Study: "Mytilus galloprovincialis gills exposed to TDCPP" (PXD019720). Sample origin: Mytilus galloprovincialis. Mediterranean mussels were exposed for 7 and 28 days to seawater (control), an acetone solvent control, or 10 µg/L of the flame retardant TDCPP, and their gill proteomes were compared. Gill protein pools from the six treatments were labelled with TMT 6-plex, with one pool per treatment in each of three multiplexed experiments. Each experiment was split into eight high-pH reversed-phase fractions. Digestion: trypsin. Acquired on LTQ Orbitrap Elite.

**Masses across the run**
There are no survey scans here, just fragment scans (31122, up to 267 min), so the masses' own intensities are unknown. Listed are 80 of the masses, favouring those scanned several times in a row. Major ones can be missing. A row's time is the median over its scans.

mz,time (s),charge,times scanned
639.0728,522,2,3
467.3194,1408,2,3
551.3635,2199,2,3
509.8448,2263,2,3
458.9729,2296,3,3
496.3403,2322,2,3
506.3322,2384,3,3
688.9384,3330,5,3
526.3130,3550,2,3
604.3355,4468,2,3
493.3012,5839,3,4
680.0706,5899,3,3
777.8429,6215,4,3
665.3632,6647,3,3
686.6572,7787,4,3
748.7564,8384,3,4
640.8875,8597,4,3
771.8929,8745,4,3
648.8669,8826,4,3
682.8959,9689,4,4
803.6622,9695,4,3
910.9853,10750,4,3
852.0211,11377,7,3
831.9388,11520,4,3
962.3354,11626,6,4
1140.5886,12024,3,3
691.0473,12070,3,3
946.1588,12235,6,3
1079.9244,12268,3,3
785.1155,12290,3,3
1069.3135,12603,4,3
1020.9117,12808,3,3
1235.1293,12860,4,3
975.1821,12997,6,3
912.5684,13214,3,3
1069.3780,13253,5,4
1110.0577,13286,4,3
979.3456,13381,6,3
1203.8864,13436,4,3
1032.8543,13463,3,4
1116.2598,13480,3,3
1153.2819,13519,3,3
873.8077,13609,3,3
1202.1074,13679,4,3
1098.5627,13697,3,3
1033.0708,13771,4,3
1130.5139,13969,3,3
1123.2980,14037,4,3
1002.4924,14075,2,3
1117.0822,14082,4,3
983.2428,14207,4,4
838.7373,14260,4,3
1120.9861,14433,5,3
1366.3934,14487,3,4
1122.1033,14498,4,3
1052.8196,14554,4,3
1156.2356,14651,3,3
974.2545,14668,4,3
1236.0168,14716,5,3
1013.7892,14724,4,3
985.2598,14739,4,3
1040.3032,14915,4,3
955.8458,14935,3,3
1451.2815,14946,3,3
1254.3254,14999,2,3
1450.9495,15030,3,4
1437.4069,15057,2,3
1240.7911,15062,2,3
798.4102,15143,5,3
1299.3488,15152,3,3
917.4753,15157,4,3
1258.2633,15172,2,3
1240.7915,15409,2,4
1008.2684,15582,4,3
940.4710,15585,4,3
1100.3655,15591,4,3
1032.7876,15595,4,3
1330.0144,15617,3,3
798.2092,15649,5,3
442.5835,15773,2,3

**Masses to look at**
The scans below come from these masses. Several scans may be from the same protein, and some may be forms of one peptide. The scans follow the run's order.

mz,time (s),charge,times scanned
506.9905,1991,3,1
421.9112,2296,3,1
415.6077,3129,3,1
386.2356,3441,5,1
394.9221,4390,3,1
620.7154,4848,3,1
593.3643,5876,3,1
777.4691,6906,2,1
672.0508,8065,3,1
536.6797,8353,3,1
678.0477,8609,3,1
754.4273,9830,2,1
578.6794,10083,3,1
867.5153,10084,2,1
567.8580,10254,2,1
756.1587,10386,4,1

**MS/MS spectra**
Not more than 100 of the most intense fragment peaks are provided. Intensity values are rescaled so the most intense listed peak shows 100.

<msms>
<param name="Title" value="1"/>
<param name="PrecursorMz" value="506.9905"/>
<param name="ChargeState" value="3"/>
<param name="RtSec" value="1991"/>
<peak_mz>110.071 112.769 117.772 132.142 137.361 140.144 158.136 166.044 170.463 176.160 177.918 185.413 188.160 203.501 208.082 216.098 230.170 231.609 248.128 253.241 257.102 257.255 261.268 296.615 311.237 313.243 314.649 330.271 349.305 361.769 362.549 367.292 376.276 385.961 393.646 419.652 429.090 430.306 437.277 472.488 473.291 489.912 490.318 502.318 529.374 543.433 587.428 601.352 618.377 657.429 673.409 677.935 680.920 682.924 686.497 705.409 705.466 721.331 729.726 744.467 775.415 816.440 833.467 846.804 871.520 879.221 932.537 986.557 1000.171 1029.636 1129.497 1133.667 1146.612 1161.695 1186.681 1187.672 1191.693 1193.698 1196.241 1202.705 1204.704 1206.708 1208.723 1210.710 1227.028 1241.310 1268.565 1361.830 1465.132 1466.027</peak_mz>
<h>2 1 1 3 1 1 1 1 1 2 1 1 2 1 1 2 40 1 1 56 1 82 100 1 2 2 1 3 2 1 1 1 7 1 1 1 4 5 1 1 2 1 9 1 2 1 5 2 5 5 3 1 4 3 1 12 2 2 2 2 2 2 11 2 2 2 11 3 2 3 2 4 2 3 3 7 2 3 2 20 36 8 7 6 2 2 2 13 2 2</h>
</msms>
Putative peptide: (+229.16)-K(+229.16)VQSQNK(+229.16)
Confidence: 0.90
Alternative assignments: none
From: Translation initiation factor 4E (MGAL_10B077300, A0A8B6BYL3)
Ions assigned: 376.276 is y1 +K(+229.16); 490.318 is y2 +N; 618.377 is y3 +Q; 705.409 is y4 +S; 833.467 is y5 +Q; 932.537 is y6 +V; 587.428 is b1 +(+229.16)-K(+229.16); 686.497 is b2 +V; 1029.636 is b5 +QSQ; 473.291 is y2-NH3; 601.352 is y3-NH3; 816.440 is y5-NH3; 230.170 is cleaved tag

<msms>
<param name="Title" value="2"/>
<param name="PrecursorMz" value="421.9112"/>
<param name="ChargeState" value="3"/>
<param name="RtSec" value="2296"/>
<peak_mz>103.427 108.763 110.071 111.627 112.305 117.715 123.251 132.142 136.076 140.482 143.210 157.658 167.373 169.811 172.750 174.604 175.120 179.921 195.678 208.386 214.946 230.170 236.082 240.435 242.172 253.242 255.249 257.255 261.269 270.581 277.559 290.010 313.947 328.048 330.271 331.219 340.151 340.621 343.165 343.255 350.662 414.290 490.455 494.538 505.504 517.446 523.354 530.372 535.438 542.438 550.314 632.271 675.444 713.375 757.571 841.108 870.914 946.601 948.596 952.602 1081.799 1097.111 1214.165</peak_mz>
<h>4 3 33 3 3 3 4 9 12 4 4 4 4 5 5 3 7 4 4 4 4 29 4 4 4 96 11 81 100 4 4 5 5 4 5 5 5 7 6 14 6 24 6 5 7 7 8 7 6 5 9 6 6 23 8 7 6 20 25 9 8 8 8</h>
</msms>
Putative peptide: no peptide assigned

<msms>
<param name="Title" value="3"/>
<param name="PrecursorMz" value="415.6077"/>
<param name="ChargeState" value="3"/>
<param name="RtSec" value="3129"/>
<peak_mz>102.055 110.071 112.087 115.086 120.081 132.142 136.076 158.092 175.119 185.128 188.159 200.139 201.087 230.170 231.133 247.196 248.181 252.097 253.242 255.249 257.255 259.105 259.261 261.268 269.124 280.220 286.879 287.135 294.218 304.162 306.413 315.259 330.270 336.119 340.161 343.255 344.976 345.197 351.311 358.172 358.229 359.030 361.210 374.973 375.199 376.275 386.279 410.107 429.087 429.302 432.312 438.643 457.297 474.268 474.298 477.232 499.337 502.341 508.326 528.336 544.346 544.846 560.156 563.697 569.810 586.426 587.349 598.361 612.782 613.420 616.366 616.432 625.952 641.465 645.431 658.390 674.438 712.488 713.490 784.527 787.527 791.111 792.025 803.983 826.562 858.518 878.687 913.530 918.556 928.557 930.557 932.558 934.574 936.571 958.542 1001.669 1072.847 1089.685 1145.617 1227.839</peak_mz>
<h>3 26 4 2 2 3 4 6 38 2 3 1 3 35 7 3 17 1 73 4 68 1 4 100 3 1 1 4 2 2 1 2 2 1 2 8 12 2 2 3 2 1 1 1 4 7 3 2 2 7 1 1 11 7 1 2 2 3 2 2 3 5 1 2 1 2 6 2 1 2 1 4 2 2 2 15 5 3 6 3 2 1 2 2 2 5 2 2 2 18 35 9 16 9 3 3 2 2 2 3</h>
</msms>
Putative peptide: (+229.16)-K(+229.16)ALVAER
Confidence: 0.90
Alternative assignments: none
From: Spectrin beta chain (MGAL_10B079156, A0A8B6DFL6)
Ions assigned: 175.119 is y1 +R; 304.162 is y2 +E; 375.199 is y3 +A; 474.268 is y4 +V; 587.349 is y5 +L; 658.390 is y6 +A; 294.218 is b1^2 +(+229.16)-K(+229.16); 386.279 is b3^2 +AL; 158.092 is y1-NH3; 287.135 is y2-NH3; 358.172 is y3-NH3; 102.055 is immonium E; 112.087 is immonium R-NH3; 230.170 is cleaved tag

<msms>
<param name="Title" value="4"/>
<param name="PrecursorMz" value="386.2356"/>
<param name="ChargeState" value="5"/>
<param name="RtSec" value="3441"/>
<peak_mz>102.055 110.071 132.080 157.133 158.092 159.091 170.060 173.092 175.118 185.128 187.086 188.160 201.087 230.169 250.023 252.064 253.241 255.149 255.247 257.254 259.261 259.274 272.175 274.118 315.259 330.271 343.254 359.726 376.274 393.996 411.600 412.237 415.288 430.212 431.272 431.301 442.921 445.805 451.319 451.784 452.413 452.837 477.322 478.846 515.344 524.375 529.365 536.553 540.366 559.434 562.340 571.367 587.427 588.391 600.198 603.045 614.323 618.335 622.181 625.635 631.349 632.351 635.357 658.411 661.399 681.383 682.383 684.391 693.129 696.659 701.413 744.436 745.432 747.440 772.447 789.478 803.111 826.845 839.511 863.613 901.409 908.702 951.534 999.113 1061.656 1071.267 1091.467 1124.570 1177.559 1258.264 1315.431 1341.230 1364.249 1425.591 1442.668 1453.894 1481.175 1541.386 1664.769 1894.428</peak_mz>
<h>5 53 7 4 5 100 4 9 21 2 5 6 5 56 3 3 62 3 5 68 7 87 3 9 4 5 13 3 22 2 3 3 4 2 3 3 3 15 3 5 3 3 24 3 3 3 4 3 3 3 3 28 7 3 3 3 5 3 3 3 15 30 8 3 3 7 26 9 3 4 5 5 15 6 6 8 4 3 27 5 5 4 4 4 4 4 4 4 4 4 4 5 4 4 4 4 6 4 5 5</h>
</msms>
Putative peptide: (+229.16)-K(+229.16)HDWIAEGK(+229.16)R
Confidence: 0.99
Alternative assignments: none
From: Spectrin beta chain (MGAL_10B079156, A0A8B6DFL6)
Ions assigned: 175.118 is y1 +R; 359.726 is y4^2 +EGK(+229.16); 789.478 is y5 +A; 451.784 is y6^2 +I; 587.427 is b1 +(+229.16)-K(+229.16); 839.511 is b3 +HD; 158.092 is y1-NH3; 515.344 is y2-NH3; 701.413 is y4-NH3; 772.447 is y5-NH3; 559.434 is a1; 102.055 is immonium E; 110.071 is immonium H; 159.091 is immonium W; 230.169 is cleaved tag

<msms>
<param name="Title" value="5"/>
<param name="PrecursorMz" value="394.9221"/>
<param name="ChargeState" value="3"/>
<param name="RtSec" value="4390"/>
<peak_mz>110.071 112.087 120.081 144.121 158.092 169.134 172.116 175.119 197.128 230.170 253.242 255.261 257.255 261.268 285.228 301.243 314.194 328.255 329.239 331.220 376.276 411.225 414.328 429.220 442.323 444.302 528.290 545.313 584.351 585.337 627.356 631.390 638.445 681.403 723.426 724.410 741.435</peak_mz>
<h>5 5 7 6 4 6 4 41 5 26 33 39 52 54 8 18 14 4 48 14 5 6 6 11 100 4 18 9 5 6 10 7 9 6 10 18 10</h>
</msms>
Putative peptide: (+229.16)-VIPVVDRR
Confidence: 0.99
Alternative assignments: none
From: TIR domain-containing protein (MGAL_10B091692, A0A8B6CRQ5)
Ions assigned: 175.119 is y1 +R; 331.220 is y2 +R; 545.313 is y4 +VD; 741.435 is y6 +PV; 329.239 is b1 +(+229.16)-V; 442.323 is b2 +I; 638.445 is b4 +PV; 158.092 is y1-NH3; 314.194 is y2-NH3; 429.220 is y3-NH3; 528.290 is y4-NH3; 627.356 is y5-NH3; 723.426 is y6-H2O; 724.410 is y6-NH3; 301.243 is a1; 414.328 is a2; 169.134 is internal PV-CO; 197.128 is internal PV; 411.225 is internal PVVD; 112.087 is immonium R-NH3; 230.170 is cleaved tag

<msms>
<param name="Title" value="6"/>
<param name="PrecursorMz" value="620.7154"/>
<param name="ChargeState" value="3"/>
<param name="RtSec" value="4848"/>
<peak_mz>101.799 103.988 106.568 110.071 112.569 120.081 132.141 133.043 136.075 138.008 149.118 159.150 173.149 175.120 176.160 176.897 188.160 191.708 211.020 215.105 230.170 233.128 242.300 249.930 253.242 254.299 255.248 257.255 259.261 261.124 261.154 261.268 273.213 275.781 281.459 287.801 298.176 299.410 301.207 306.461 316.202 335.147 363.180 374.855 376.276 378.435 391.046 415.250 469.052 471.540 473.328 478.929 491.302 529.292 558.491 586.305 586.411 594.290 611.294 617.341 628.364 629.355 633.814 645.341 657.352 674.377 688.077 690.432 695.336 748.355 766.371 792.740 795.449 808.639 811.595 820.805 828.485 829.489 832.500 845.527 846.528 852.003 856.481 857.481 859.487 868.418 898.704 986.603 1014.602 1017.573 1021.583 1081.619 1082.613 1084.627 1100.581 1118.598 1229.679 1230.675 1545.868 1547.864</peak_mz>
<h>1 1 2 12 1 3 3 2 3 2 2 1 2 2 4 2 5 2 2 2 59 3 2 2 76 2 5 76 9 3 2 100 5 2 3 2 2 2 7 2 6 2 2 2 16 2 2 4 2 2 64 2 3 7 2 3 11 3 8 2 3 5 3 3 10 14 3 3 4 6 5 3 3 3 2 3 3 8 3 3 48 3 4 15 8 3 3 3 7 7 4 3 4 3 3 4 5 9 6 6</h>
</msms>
Putative peptide: (+229.16)-ANNQK(+229.16)PYLPK(+229.16)
Confidence: 0.99
Alternative assignments: none
From: Spectrin beta chain (MGAL_10B079156, A0A8B6DFL6)
Ions assigned: 376.276 is y1 +K(+229.16); 473.328 is y2 +P; 586.411 is y3 +L; 846.528 is y5 +PY; 301.207 is b1 +(+229.16)-A; 415.250 is b2 +N; 529.292 is b3 +N; 657.352 is b4 +Q; 1014.602 is b5 +K(+229.16); 629.355 is b7-NH3^2; 273.213 is a1; 136.075 is immonium Y; 230.170 is cleaved tag
Probable co-eluting peptide: (+229.16)-FC(+57.02)GTASC(+57.02)THYLC(+57.02)R (3+, m/z 621.28): 175.120 is y1; 335.147 is y2; 594.290 is b3; 611.294 is y4; 695.336 is b4; 748.355 is y5; 766.371 is b5

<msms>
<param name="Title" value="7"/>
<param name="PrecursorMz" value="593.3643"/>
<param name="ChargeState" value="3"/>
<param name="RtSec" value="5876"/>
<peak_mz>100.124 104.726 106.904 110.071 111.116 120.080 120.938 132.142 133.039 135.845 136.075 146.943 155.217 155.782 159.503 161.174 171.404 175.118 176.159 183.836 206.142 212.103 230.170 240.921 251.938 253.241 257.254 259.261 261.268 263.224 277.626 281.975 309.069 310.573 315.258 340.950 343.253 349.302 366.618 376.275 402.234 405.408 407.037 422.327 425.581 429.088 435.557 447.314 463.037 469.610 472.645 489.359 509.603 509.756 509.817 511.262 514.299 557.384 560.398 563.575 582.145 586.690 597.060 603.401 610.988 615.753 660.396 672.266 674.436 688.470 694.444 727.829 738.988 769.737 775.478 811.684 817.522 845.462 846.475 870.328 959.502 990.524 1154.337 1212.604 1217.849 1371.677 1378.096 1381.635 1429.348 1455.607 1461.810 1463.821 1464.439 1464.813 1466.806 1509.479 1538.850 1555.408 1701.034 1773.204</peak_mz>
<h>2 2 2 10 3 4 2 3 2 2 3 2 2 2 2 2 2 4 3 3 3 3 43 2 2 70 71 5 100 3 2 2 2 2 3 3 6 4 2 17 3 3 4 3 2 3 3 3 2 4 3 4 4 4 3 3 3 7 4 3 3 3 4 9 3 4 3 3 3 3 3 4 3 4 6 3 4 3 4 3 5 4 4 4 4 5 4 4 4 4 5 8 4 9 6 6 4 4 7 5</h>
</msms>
Putative peptide: (+229.16)-TK(+229.16)EWTANLK(+229.16)
Confidence: 0.90
Alternative assignments: none
From: Translation initiation factor 4E (MGAL_10B077300, A0A8B6BYL3)
Ions assigned: 376.275 is y1 +K(+229.16); 489.359 is y2 +L; 603.401 is y3 +N; 674.436 is y4 +A; 775.478 is y5 +T; 688.470 is b2 +(+229.16)-TK(+229.16); 817.522 is b3 +E; 230.170 is cleaved tag

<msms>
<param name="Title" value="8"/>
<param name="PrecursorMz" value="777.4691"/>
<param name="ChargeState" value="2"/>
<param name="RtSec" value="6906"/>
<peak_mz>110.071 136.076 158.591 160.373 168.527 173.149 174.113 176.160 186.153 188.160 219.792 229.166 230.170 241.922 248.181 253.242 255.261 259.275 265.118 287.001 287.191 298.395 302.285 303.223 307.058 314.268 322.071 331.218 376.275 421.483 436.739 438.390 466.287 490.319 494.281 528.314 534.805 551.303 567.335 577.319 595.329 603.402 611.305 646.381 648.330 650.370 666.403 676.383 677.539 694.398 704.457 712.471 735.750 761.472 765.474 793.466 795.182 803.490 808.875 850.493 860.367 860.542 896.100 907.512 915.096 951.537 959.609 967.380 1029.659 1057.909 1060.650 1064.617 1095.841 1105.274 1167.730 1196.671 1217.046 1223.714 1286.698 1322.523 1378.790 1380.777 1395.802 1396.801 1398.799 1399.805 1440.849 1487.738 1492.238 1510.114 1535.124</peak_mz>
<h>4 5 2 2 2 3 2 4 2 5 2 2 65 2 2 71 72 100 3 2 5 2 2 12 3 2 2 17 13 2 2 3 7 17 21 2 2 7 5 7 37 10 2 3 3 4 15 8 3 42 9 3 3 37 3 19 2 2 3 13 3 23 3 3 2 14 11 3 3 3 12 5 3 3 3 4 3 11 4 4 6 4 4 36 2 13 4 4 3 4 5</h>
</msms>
Putative peptide: (+229.16)-TASVYVTINK(+229.16)
Confidence: 0.90
Alternative assignments: none
From: CUB domain-containing protein (MGAL_10B092198, A0A8B6EFL6)
Ions assigned: 376.275 is y1 +K(+229.16); 490.319 is y2 +N; 603.402 is y3 +I; 704.457 is y4 +T; 1223.714 is y9; 331.218 is b1 +(+229.16)-T; 850.493 is b6; 951.537 is b7 +T; 1064.617 is b8 +I; 303.223 is a1; 136.076 is immonium Y; 230.170 is cleaved tag

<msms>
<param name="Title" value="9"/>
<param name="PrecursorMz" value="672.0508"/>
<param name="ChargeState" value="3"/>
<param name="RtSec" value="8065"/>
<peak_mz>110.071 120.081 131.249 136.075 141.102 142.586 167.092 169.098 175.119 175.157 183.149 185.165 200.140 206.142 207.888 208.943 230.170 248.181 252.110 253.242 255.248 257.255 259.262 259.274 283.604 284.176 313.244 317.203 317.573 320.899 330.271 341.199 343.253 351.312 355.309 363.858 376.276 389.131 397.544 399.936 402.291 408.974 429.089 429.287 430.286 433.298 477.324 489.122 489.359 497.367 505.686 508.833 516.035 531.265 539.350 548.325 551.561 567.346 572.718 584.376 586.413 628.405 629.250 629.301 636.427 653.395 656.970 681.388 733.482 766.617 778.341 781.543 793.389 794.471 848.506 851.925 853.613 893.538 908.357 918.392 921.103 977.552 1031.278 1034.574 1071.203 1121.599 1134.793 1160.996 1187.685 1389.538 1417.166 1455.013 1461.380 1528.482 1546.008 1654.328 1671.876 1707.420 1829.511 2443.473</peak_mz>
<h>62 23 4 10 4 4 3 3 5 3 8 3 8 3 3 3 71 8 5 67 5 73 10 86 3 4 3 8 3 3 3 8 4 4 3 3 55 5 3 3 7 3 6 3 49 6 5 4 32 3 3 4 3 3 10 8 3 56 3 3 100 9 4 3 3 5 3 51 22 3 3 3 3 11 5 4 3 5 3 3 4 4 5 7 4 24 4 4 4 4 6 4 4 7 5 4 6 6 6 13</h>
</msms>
Putative peptide: (+229.16)-SLHNIVSGEDFPLK(+229.16)
Confidence: 0.99
Alternative assignments: none
From: TIR domain-containing protein (MGAL_10B091692, A0A8B6CRQ5)
Ions assigned: 376.276 is y1 +K(+229.16); 489.359 is y2 +L; 586.413 is y3 +P; 733.482 is y4 +F; 848.506 is y5 +D; 977.552 is y6 +E; 1034.574 is y7 +G; 1121.599 is y8 +S; 317.203 is b1 +(+229.16)-S; 430.286 is b2 +L; 567.346 is b3 +H; 284.176 is b3^2; 681.388 is b4 +N; 341.199 is b4^2; 794.471 is b5 +I; 893.538 is b6 +V; 402.291 is a2; 539.350 is a3; 653.395 is a4; 252.110 is internal HN; 389.131 is internal SGED; 110.071 is immonium H; 120.081 is immonium F; 230.170 is cleaved tag

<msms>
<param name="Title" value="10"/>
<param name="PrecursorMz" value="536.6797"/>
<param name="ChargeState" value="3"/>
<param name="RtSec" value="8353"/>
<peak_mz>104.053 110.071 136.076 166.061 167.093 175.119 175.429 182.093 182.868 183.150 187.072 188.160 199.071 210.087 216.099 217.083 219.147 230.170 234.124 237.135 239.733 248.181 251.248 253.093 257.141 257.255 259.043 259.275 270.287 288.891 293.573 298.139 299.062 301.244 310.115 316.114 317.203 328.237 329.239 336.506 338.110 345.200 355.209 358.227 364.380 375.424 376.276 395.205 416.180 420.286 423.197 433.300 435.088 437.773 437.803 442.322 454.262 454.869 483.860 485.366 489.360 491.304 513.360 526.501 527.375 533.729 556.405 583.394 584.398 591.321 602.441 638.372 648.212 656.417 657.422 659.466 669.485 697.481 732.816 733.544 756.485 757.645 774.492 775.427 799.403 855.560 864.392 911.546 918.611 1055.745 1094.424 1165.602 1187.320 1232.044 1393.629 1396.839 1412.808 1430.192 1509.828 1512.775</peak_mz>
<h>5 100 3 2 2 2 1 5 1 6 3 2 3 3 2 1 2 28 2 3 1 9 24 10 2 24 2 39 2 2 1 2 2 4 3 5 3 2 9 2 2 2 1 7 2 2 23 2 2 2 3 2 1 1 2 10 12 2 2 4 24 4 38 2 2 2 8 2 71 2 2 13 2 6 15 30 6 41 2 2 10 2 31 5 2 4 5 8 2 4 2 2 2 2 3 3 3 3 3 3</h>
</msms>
Putative peptide: (+229.16)-VLAALHDGILK(+229.16)
Confidence: 0.99
Alternative assignments: none
From: TIR domain-containing protein (MGAL_10B091692, A0A8B6CRQ5)
Ions assigned: 376.276 is y1 +K(+229.16); 489.360 is y2 +L; 602.441 is y3 +I; 659.466 is y4 +G; 774.492 is y5 +D; 911.546 is y6 +H; 329.239 is b1 +(+229.16)-V; 442.322 is b2 +L; 513.360 is b3 +A; 584.398 is b4 +A; 697.481 is b5 +L; 756.485 is y5-H2O; 301.244 is a1; 485.366 is a3; 556.405 is a4; 669.485 is a5; 253.093 is internal HD; 310.115 is internal HDG; 423.197 is internal LHDG; 110.071 is immonium H; 230.170 is cleaved tag

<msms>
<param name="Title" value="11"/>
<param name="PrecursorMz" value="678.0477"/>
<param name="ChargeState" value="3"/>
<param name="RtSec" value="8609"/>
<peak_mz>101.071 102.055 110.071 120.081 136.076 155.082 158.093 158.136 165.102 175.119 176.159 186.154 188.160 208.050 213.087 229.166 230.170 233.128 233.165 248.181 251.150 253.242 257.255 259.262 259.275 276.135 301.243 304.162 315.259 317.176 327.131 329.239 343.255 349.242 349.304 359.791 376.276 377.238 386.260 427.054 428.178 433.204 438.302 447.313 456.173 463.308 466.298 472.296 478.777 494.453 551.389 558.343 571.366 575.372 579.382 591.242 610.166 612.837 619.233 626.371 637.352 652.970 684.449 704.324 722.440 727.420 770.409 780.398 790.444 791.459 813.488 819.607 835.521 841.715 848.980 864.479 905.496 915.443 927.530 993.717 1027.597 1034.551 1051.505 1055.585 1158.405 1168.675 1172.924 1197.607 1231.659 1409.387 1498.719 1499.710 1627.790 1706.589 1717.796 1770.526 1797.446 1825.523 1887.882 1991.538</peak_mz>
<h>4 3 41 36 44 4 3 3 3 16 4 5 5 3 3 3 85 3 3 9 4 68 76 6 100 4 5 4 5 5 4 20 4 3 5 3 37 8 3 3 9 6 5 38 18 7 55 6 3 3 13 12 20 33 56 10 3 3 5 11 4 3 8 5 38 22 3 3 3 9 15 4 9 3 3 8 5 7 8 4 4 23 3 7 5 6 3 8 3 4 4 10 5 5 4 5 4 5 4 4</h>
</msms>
Putative peptide: (+229.16)-VHLPN(+0.98)GGEYLFQAK(+229.16)
Confidence: 0.98
Alternative assignments: none
From: Spectrin beta chain (MGAL_10B079156, A0A8B6DFL6)
Ions assigned: 376.276 is y1 +K(+229.16); 447.313 is y2 +A; 575.372 is y3 +Q; 722.440 is y4 +F; 835.521 is y5 +L; 329.239 is b1 +(+229.16)-V; 466.298 is b2 +H; 579.382 is b3 +L; 791.459 is b5 +PN(+0.98); 1034.551 is b8 +GGE; 1197.607 is b9 +Y; 558.343 is y3-NH3; 301.243 is a1; 438.302 is a2; 551.389 is a3; 327.131 is internal PN(+0.98)GG; 456.173 is internal PN(+0.98)GGE; 619.233 is internal PN(+0.98)GGEY; 101.071 is immonium Q; 102.055 is immonium E; 110.071 is immonium H; 120.081 is immonium F; 136.076 is immonium Y; 230.170 is cleaved tag

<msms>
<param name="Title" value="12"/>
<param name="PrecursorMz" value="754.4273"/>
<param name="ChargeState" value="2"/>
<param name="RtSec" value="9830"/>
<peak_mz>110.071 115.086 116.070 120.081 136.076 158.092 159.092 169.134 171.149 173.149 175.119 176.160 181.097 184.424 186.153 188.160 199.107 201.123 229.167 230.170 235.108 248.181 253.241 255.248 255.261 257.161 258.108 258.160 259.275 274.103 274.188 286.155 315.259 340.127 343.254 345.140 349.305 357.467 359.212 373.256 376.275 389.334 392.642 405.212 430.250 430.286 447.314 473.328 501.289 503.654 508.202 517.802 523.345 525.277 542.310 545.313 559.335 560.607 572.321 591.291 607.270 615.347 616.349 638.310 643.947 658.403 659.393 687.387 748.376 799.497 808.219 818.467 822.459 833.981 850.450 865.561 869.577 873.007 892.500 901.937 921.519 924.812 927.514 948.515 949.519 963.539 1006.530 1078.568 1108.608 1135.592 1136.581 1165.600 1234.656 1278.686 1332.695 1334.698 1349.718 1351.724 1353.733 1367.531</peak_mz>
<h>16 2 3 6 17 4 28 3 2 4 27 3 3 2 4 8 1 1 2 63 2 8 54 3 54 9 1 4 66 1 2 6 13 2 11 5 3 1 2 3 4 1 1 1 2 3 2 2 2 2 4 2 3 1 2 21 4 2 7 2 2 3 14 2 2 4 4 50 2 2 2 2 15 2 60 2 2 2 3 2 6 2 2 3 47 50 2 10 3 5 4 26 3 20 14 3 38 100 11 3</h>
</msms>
Putative peptide: (+229.16)-LSDAAYVWVVR
Confidence: 0.99
Alternative assignments: none
From: JmjC domain-containing protein (MGAL_10B059642, A0A8B6CQ69)
Ions assigned: 175.119 is y1 +R; 274.188 is y2 +V; 373.256 is y3 +V; 559.335 is y4 +W; 658.403 is y5 +V; 892.500 is y7 +AY; 963.539 is y8 +A; 1078.568 is y9 +D; 1165.600 is y10 +S; 343.254 is b1 +(+229.16)-L; 430.286 is b2 +S; 545.313 is b3 +D; 616.349 is b4 +A; 687.387 is b5 +A; 850.450 is b6 +Y; 949.519 is b7 +V; 1135.592 is b8 +W; 1234.656 is b9 +V; 158.092 is y1-NH3; 257.161 is y2-NH3; 542.310 is y4-NH3; 315.259 is a1; 659.393 is a5; 822.459 is a6; 921.519 is a7; 258.108 is internal DAA; 274.103 is internal SDA; 345.140 is internal SDAA; 405.212 is internal AAYV; 136.076 is immonium Y; 159.092 is immonium W; 230.170 is cleaved tag

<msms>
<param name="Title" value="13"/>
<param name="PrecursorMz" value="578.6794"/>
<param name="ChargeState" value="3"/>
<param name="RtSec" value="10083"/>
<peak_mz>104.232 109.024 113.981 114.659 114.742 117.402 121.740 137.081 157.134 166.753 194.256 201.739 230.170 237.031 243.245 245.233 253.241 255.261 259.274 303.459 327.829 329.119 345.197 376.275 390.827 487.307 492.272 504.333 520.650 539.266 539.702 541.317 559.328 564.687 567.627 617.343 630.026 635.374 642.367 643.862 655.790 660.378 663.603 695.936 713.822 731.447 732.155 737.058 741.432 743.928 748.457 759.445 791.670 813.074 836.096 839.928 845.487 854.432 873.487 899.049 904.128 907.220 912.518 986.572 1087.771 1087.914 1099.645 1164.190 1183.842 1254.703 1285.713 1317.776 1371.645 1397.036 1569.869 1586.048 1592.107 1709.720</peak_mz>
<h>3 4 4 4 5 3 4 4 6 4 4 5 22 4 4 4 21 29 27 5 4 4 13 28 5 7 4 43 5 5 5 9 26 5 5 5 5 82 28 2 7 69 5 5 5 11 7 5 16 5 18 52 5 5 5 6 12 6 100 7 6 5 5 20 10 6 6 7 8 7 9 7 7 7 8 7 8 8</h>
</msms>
Putative peptide: (+229.16)-DLTTVNLLMQK(+229.16)
Confidence: 0.99
Alternative assignments: none
From: Spectrin beta chain (MGAL_10B079156, A0A8B6DFL6)
Ions assigned: 376.275 is y1 +K(+229.16); 504.333 is y2 +Q; 635.374 is y3 +M; 748.457 is y4 +L; 345.197 is b1 +(+229.16)-D; 559.328 is b3 +LT; 660.378 is b4 +T; 759.445 is b5 +V; 873.487 is b6 +N; 986.572 is b7 +L; 1099.645 is b8 +L; 487.307 is y2-NH3; 541.317 is b3-H2O; 642.367 is b4-H2O; 741.432 is b5-H2O; 731.447 is a5; 845.487 is a6; 230.170 is cleaved tag

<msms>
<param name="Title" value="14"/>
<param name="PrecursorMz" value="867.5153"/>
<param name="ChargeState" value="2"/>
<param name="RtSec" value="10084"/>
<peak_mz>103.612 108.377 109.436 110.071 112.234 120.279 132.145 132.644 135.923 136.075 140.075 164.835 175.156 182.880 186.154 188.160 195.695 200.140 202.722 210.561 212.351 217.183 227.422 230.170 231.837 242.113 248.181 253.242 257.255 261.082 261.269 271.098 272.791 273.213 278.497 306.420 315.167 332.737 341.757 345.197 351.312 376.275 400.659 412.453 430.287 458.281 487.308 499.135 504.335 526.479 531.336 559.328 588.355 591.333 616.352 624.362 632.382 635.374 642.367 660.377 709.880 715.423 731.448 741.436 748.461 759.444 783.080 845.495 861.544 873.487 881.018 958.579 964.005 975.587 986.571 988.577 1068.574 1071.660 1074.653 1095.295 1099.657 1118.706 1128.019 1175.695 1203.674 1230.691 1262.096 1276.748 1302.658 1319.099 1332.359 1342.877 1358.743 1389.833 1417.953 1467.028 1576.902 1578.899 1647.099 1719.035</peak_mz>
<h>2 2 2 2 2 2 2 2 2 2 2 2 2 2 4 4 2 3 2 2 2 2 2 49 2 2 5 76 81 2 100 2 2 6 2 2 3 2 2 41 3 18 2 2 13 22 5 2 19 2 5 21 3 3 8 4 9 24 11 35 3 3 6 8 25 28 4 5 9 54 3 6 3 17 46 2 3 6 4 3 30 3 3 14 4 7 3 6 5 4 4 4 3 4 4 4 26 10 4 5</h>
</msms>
Same neutral mass as scan 13, in a different charge state and at about the same time. Recurring here: scan 13's b5, b6, b7, b8, y1, y2, y3 and y4.
Putative peptide: (+229.16)-DLTTVNLLMQK(+229.16)
Confidence: 0.99
Alternative assignments: none
From: Spectrin beta chain (MGAL_10B079156, A0A8B6DFL6)
Ions assigned: 376.275 is y1 +K(+229.16); 504.335 is y2 +Q; 635.374 is y3 +M; 748.461 is y4 +L; 861.544 is y5 +L; 975.587 is y6 +N; 1074.653 is y7 +V; 1175.695 is y8 +T; 588.355 is y8^2; 1276.748 is y9 +T; 1389.833 is y10 +L; 345.197 is b1 +(+229.16)-D; 458.281 is b2 +L; 559.328 is b3 +T; 660.377 is b4 +T; 759.444 is b5 +V; 873.487 is b6 +N; 986.571 is b7 +L; 1099.657 is b8 +L; 1230.691 is b9 +M; 1358.743 is b10 +Q; 487.308 is y2-NH3; 642.367 is b4-H2O; 741.436 is b5-H2O; 430.287 is a2; 531.336 is a3; 632.382 is a4; 731.448 is a5; 845.495 is a6; 958.579 is a7; 1071.660 is a8; 315.167 is internal TVN; 230.170 is cleaved tag

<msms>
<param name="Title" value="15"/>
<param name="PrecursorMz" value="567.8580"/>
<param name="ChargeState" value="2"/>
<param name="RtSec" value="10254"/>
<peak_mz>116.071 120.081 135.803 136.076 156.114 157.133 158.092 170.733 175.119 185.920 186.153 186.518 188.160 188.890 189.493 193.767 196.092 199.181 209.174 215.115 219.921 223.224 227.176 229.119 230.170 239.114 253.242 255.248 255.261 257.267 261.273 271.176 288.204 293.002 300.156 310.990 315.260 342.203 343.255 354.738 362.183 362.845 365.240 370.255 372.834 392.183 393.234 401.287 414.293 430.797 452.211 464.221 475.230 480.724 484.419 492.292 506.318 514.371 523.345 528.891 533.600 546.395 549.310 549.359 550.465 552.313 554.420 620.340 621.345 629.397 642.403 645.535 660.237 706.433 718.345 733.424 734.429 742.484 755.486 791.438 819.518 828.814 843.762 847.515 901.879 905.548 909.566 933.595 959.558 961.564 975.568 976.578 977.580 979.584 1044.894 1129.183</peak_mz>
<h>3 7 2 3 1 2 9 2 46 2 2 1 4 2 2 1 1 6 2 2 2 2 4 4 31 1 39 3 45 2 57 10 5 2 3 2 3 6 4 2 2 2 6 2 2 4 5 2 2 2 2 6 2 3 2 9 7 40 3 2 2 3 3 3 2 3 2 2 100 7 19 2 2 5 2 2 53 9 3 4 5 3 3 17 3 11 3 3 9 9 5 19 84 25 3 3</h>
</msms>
Putative peptide: (+229.16)-YLDLLLR
Confidence: 0.98
Alternative assignments: none
From: JmjC domain-containing protein (MGAL_10B059642, A0A8B6CQ69)
Ions assigned: 175.119 is y1 +R; 288.204 is y2 +L; 401.287 is y3 +L; 514.371 is y4 +L; 629.397 is y5 +D; 742.484 is y6 +L; 393.234 is b1 +(+229.16)-Y; 506.318 is b2 +L; 621.345 is b3 +D; 734.429 is b4 +L; 847.515 is b5 +L; 158.092 is y1-NH3; 271.176 is y2-NH3; 365.240 is a1; 706.433 is a4; 819.518 is a5; 342.203 is internal LDL; 136.076 is immonium Y; 230.170 is cleaved tag

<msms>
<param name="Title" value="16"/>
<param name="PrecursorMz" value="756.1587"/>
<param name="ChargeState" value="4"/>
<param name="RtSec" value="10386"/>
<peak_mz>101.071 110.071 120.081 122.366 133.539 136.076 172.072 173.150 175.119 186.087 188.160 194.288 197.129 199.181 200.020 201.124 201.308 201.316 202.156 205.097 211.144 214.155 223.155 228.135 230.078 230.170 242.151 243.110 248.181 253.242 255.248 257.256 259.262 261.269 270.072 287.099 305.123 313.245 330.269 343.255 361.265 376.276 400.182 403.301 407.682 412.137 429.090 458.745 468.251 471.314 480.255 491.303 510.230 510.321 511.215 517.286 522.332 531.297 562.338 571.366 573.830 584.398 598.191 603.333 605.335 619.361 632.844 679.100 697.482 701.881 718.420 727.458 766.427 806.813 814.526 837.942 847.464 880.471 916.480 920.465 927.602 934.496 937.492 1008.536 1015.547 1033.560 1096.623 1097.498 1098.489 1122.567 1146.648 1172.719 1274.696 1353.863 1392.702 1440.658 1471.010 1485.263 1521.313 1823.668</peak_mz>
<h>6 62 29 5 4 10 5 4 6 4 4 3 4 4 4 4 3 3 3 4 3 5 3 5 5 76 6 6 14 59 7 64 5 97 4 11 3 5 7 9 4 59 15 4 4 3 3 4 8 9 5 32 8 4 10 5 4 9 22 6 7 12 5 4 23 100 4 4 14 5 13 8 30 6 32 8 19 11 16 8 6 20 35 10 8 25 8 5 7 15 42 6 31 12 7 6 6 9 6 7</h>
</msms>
Putative peptide: (+229.16)-HTHLESVLQIGNDLINAGNFGADK(+229.16)
Confidence: 0.99
Alternative assignments: none
From: Spectrin beta chain (MGAL_10B079156, A0A8B6DFL6)
Ions assigned: 376.276 is y1 +K(+229.16); 491.303 is y2 +D; 562.338 is y3 +A; 619.361 is y4 +G; 766.427 is y5 +F; 880.471 is y6 +N; 937.492 is y7 +G; 1008.536 is y8 +A; 1122.567 is y9 +N; 605.335 is b3 +(+229.16)-HTH; 718.420 is b4 +L; 847.464 is b5 +E; 934.496 is b6 +S; 1033.560 is b7 +V; 517.286 is b7^2; 1146.648 is b8 +L; 573.830 is b8^2; 1274.696 is b9 +Q; 920.465 is y7-NH3; 916.480 is b6-H2O; 458.745 is b6-H2O^2; 1015.547 is b7-H2O; 172.072 is internal GN; 186.087 is internal NA; 205.097 is internal FG; 214.155 is internal LQ-CO; 228.135 is internal IN; 230.078 is internal ND; 242.151 is internal LQ; 243.110 is internal NAG; 287.099 is internal GND; 400.182 is internal IGND; 101.071 is immonium Q; 110.071 is immonium H; 120.081 is immonium F; 230.170 is cleaved tag

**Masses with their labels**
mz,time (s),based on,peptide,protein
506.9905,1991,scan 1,(+229.16)-K(+229.16)VQSQNK(+229.16),Translation initiation factor 4E (A0A8B6BYL3)
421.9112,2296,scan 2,unlabelled,-
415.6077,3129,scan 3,(+229.16)-K(+229.16)ALVAER,Spectrin beta chain (A0A8B6DFL6)
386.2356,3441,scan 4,(+229.16)-K(+229.16)HDWIAEGK(+229.16)R,Spectrin beta chain (A0A8B6DFL6)
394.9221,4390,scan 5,(+229.16)-VIPVVDRR,TIR domain-containing protein (A0A8B6CRQ5)
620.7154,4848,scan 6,(+229.16)-ANNQK(+229.16)PYLPK(+229.16),Spectrin beta chain (A0A8B6DFL6)
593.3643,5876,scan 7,(+229.16)-TK(+229.16)EWTANLK(+229.16),Translation initiation factor 4E (A0A8B6BYL3)
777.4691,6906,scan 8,(+229.16)-TASVYVTINK(+229.16),CUB domain-containing protein (A0A8B6EFL6)
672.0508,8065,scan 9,(+229.16)-SLHNIVSGEDFPLK(+229.16),TIR domain-containing protein (A0A8B6CRQ5)
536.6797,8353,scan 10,(+229.16)-VLAALHDGILK(+229.16),TIR domain-containing protein (A0A8B6CRQ5)
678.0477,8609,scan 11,(+229.16)-VHLPN(+0.98)GGEYLFQAK(+229.16),Spectrin beta chain (A0A8B6DFL6)
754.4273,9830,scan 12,(+229.16)-LSDAAYVWVVR,JmjC domain-containing protein (A0A8B6CQ69)
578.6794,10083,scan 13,(+229.16)-DLTTVNLLMQK(+229.16),Spectrin beta chain (A0A8B6DFL6)
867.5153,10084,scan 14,(+229.16)-DLTTVNLLMQK(+229.16),Spectrin beta chain (A0A8B6DFL6)
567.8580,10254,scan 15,(+229.16)-YLDLLLR,JmjC domain-containing protein (A0A8B6CQ69)
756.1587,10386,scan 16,(+229.16)-HTHLESVLQIGNDLINAGNFGADK(+229.16),Spectrin beta chain (A0A8B6DFL6)

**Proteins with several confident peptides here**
- Scans 1 and 7: 2 peptides of Translation initiation factor 4E (MGAL_10B077300, A0A8B6BYL3). These scans cover residues 409-415 and 739-747 of its 903 residues.
- Scans 3, 4, 6, 11, 13, 14 and 16: 6 peptides of Spectrin beta chain (MGAL_10B079156, A0A8B6DFL6). These scans cover residues 370-379, 690-713, 1410-1420, 1460-1466, 2288-2297 and 2360-2373 of its 2427 residues.
- Scans 5, 9 and 10: 3 peptides of TIR domain-containing protein (MGAL_10B091692, A0A8B6CRQ5). These scans cover residues 434-444, 449-456 and 483-496 of its 678 residues.
- Scans 12 and 15: 2 peptides of JmjC domain-containing protein (MGAL_10B059642, A0A8B6CQ69). These scans cover residues 318-328 and 347-353 of its 431 residues.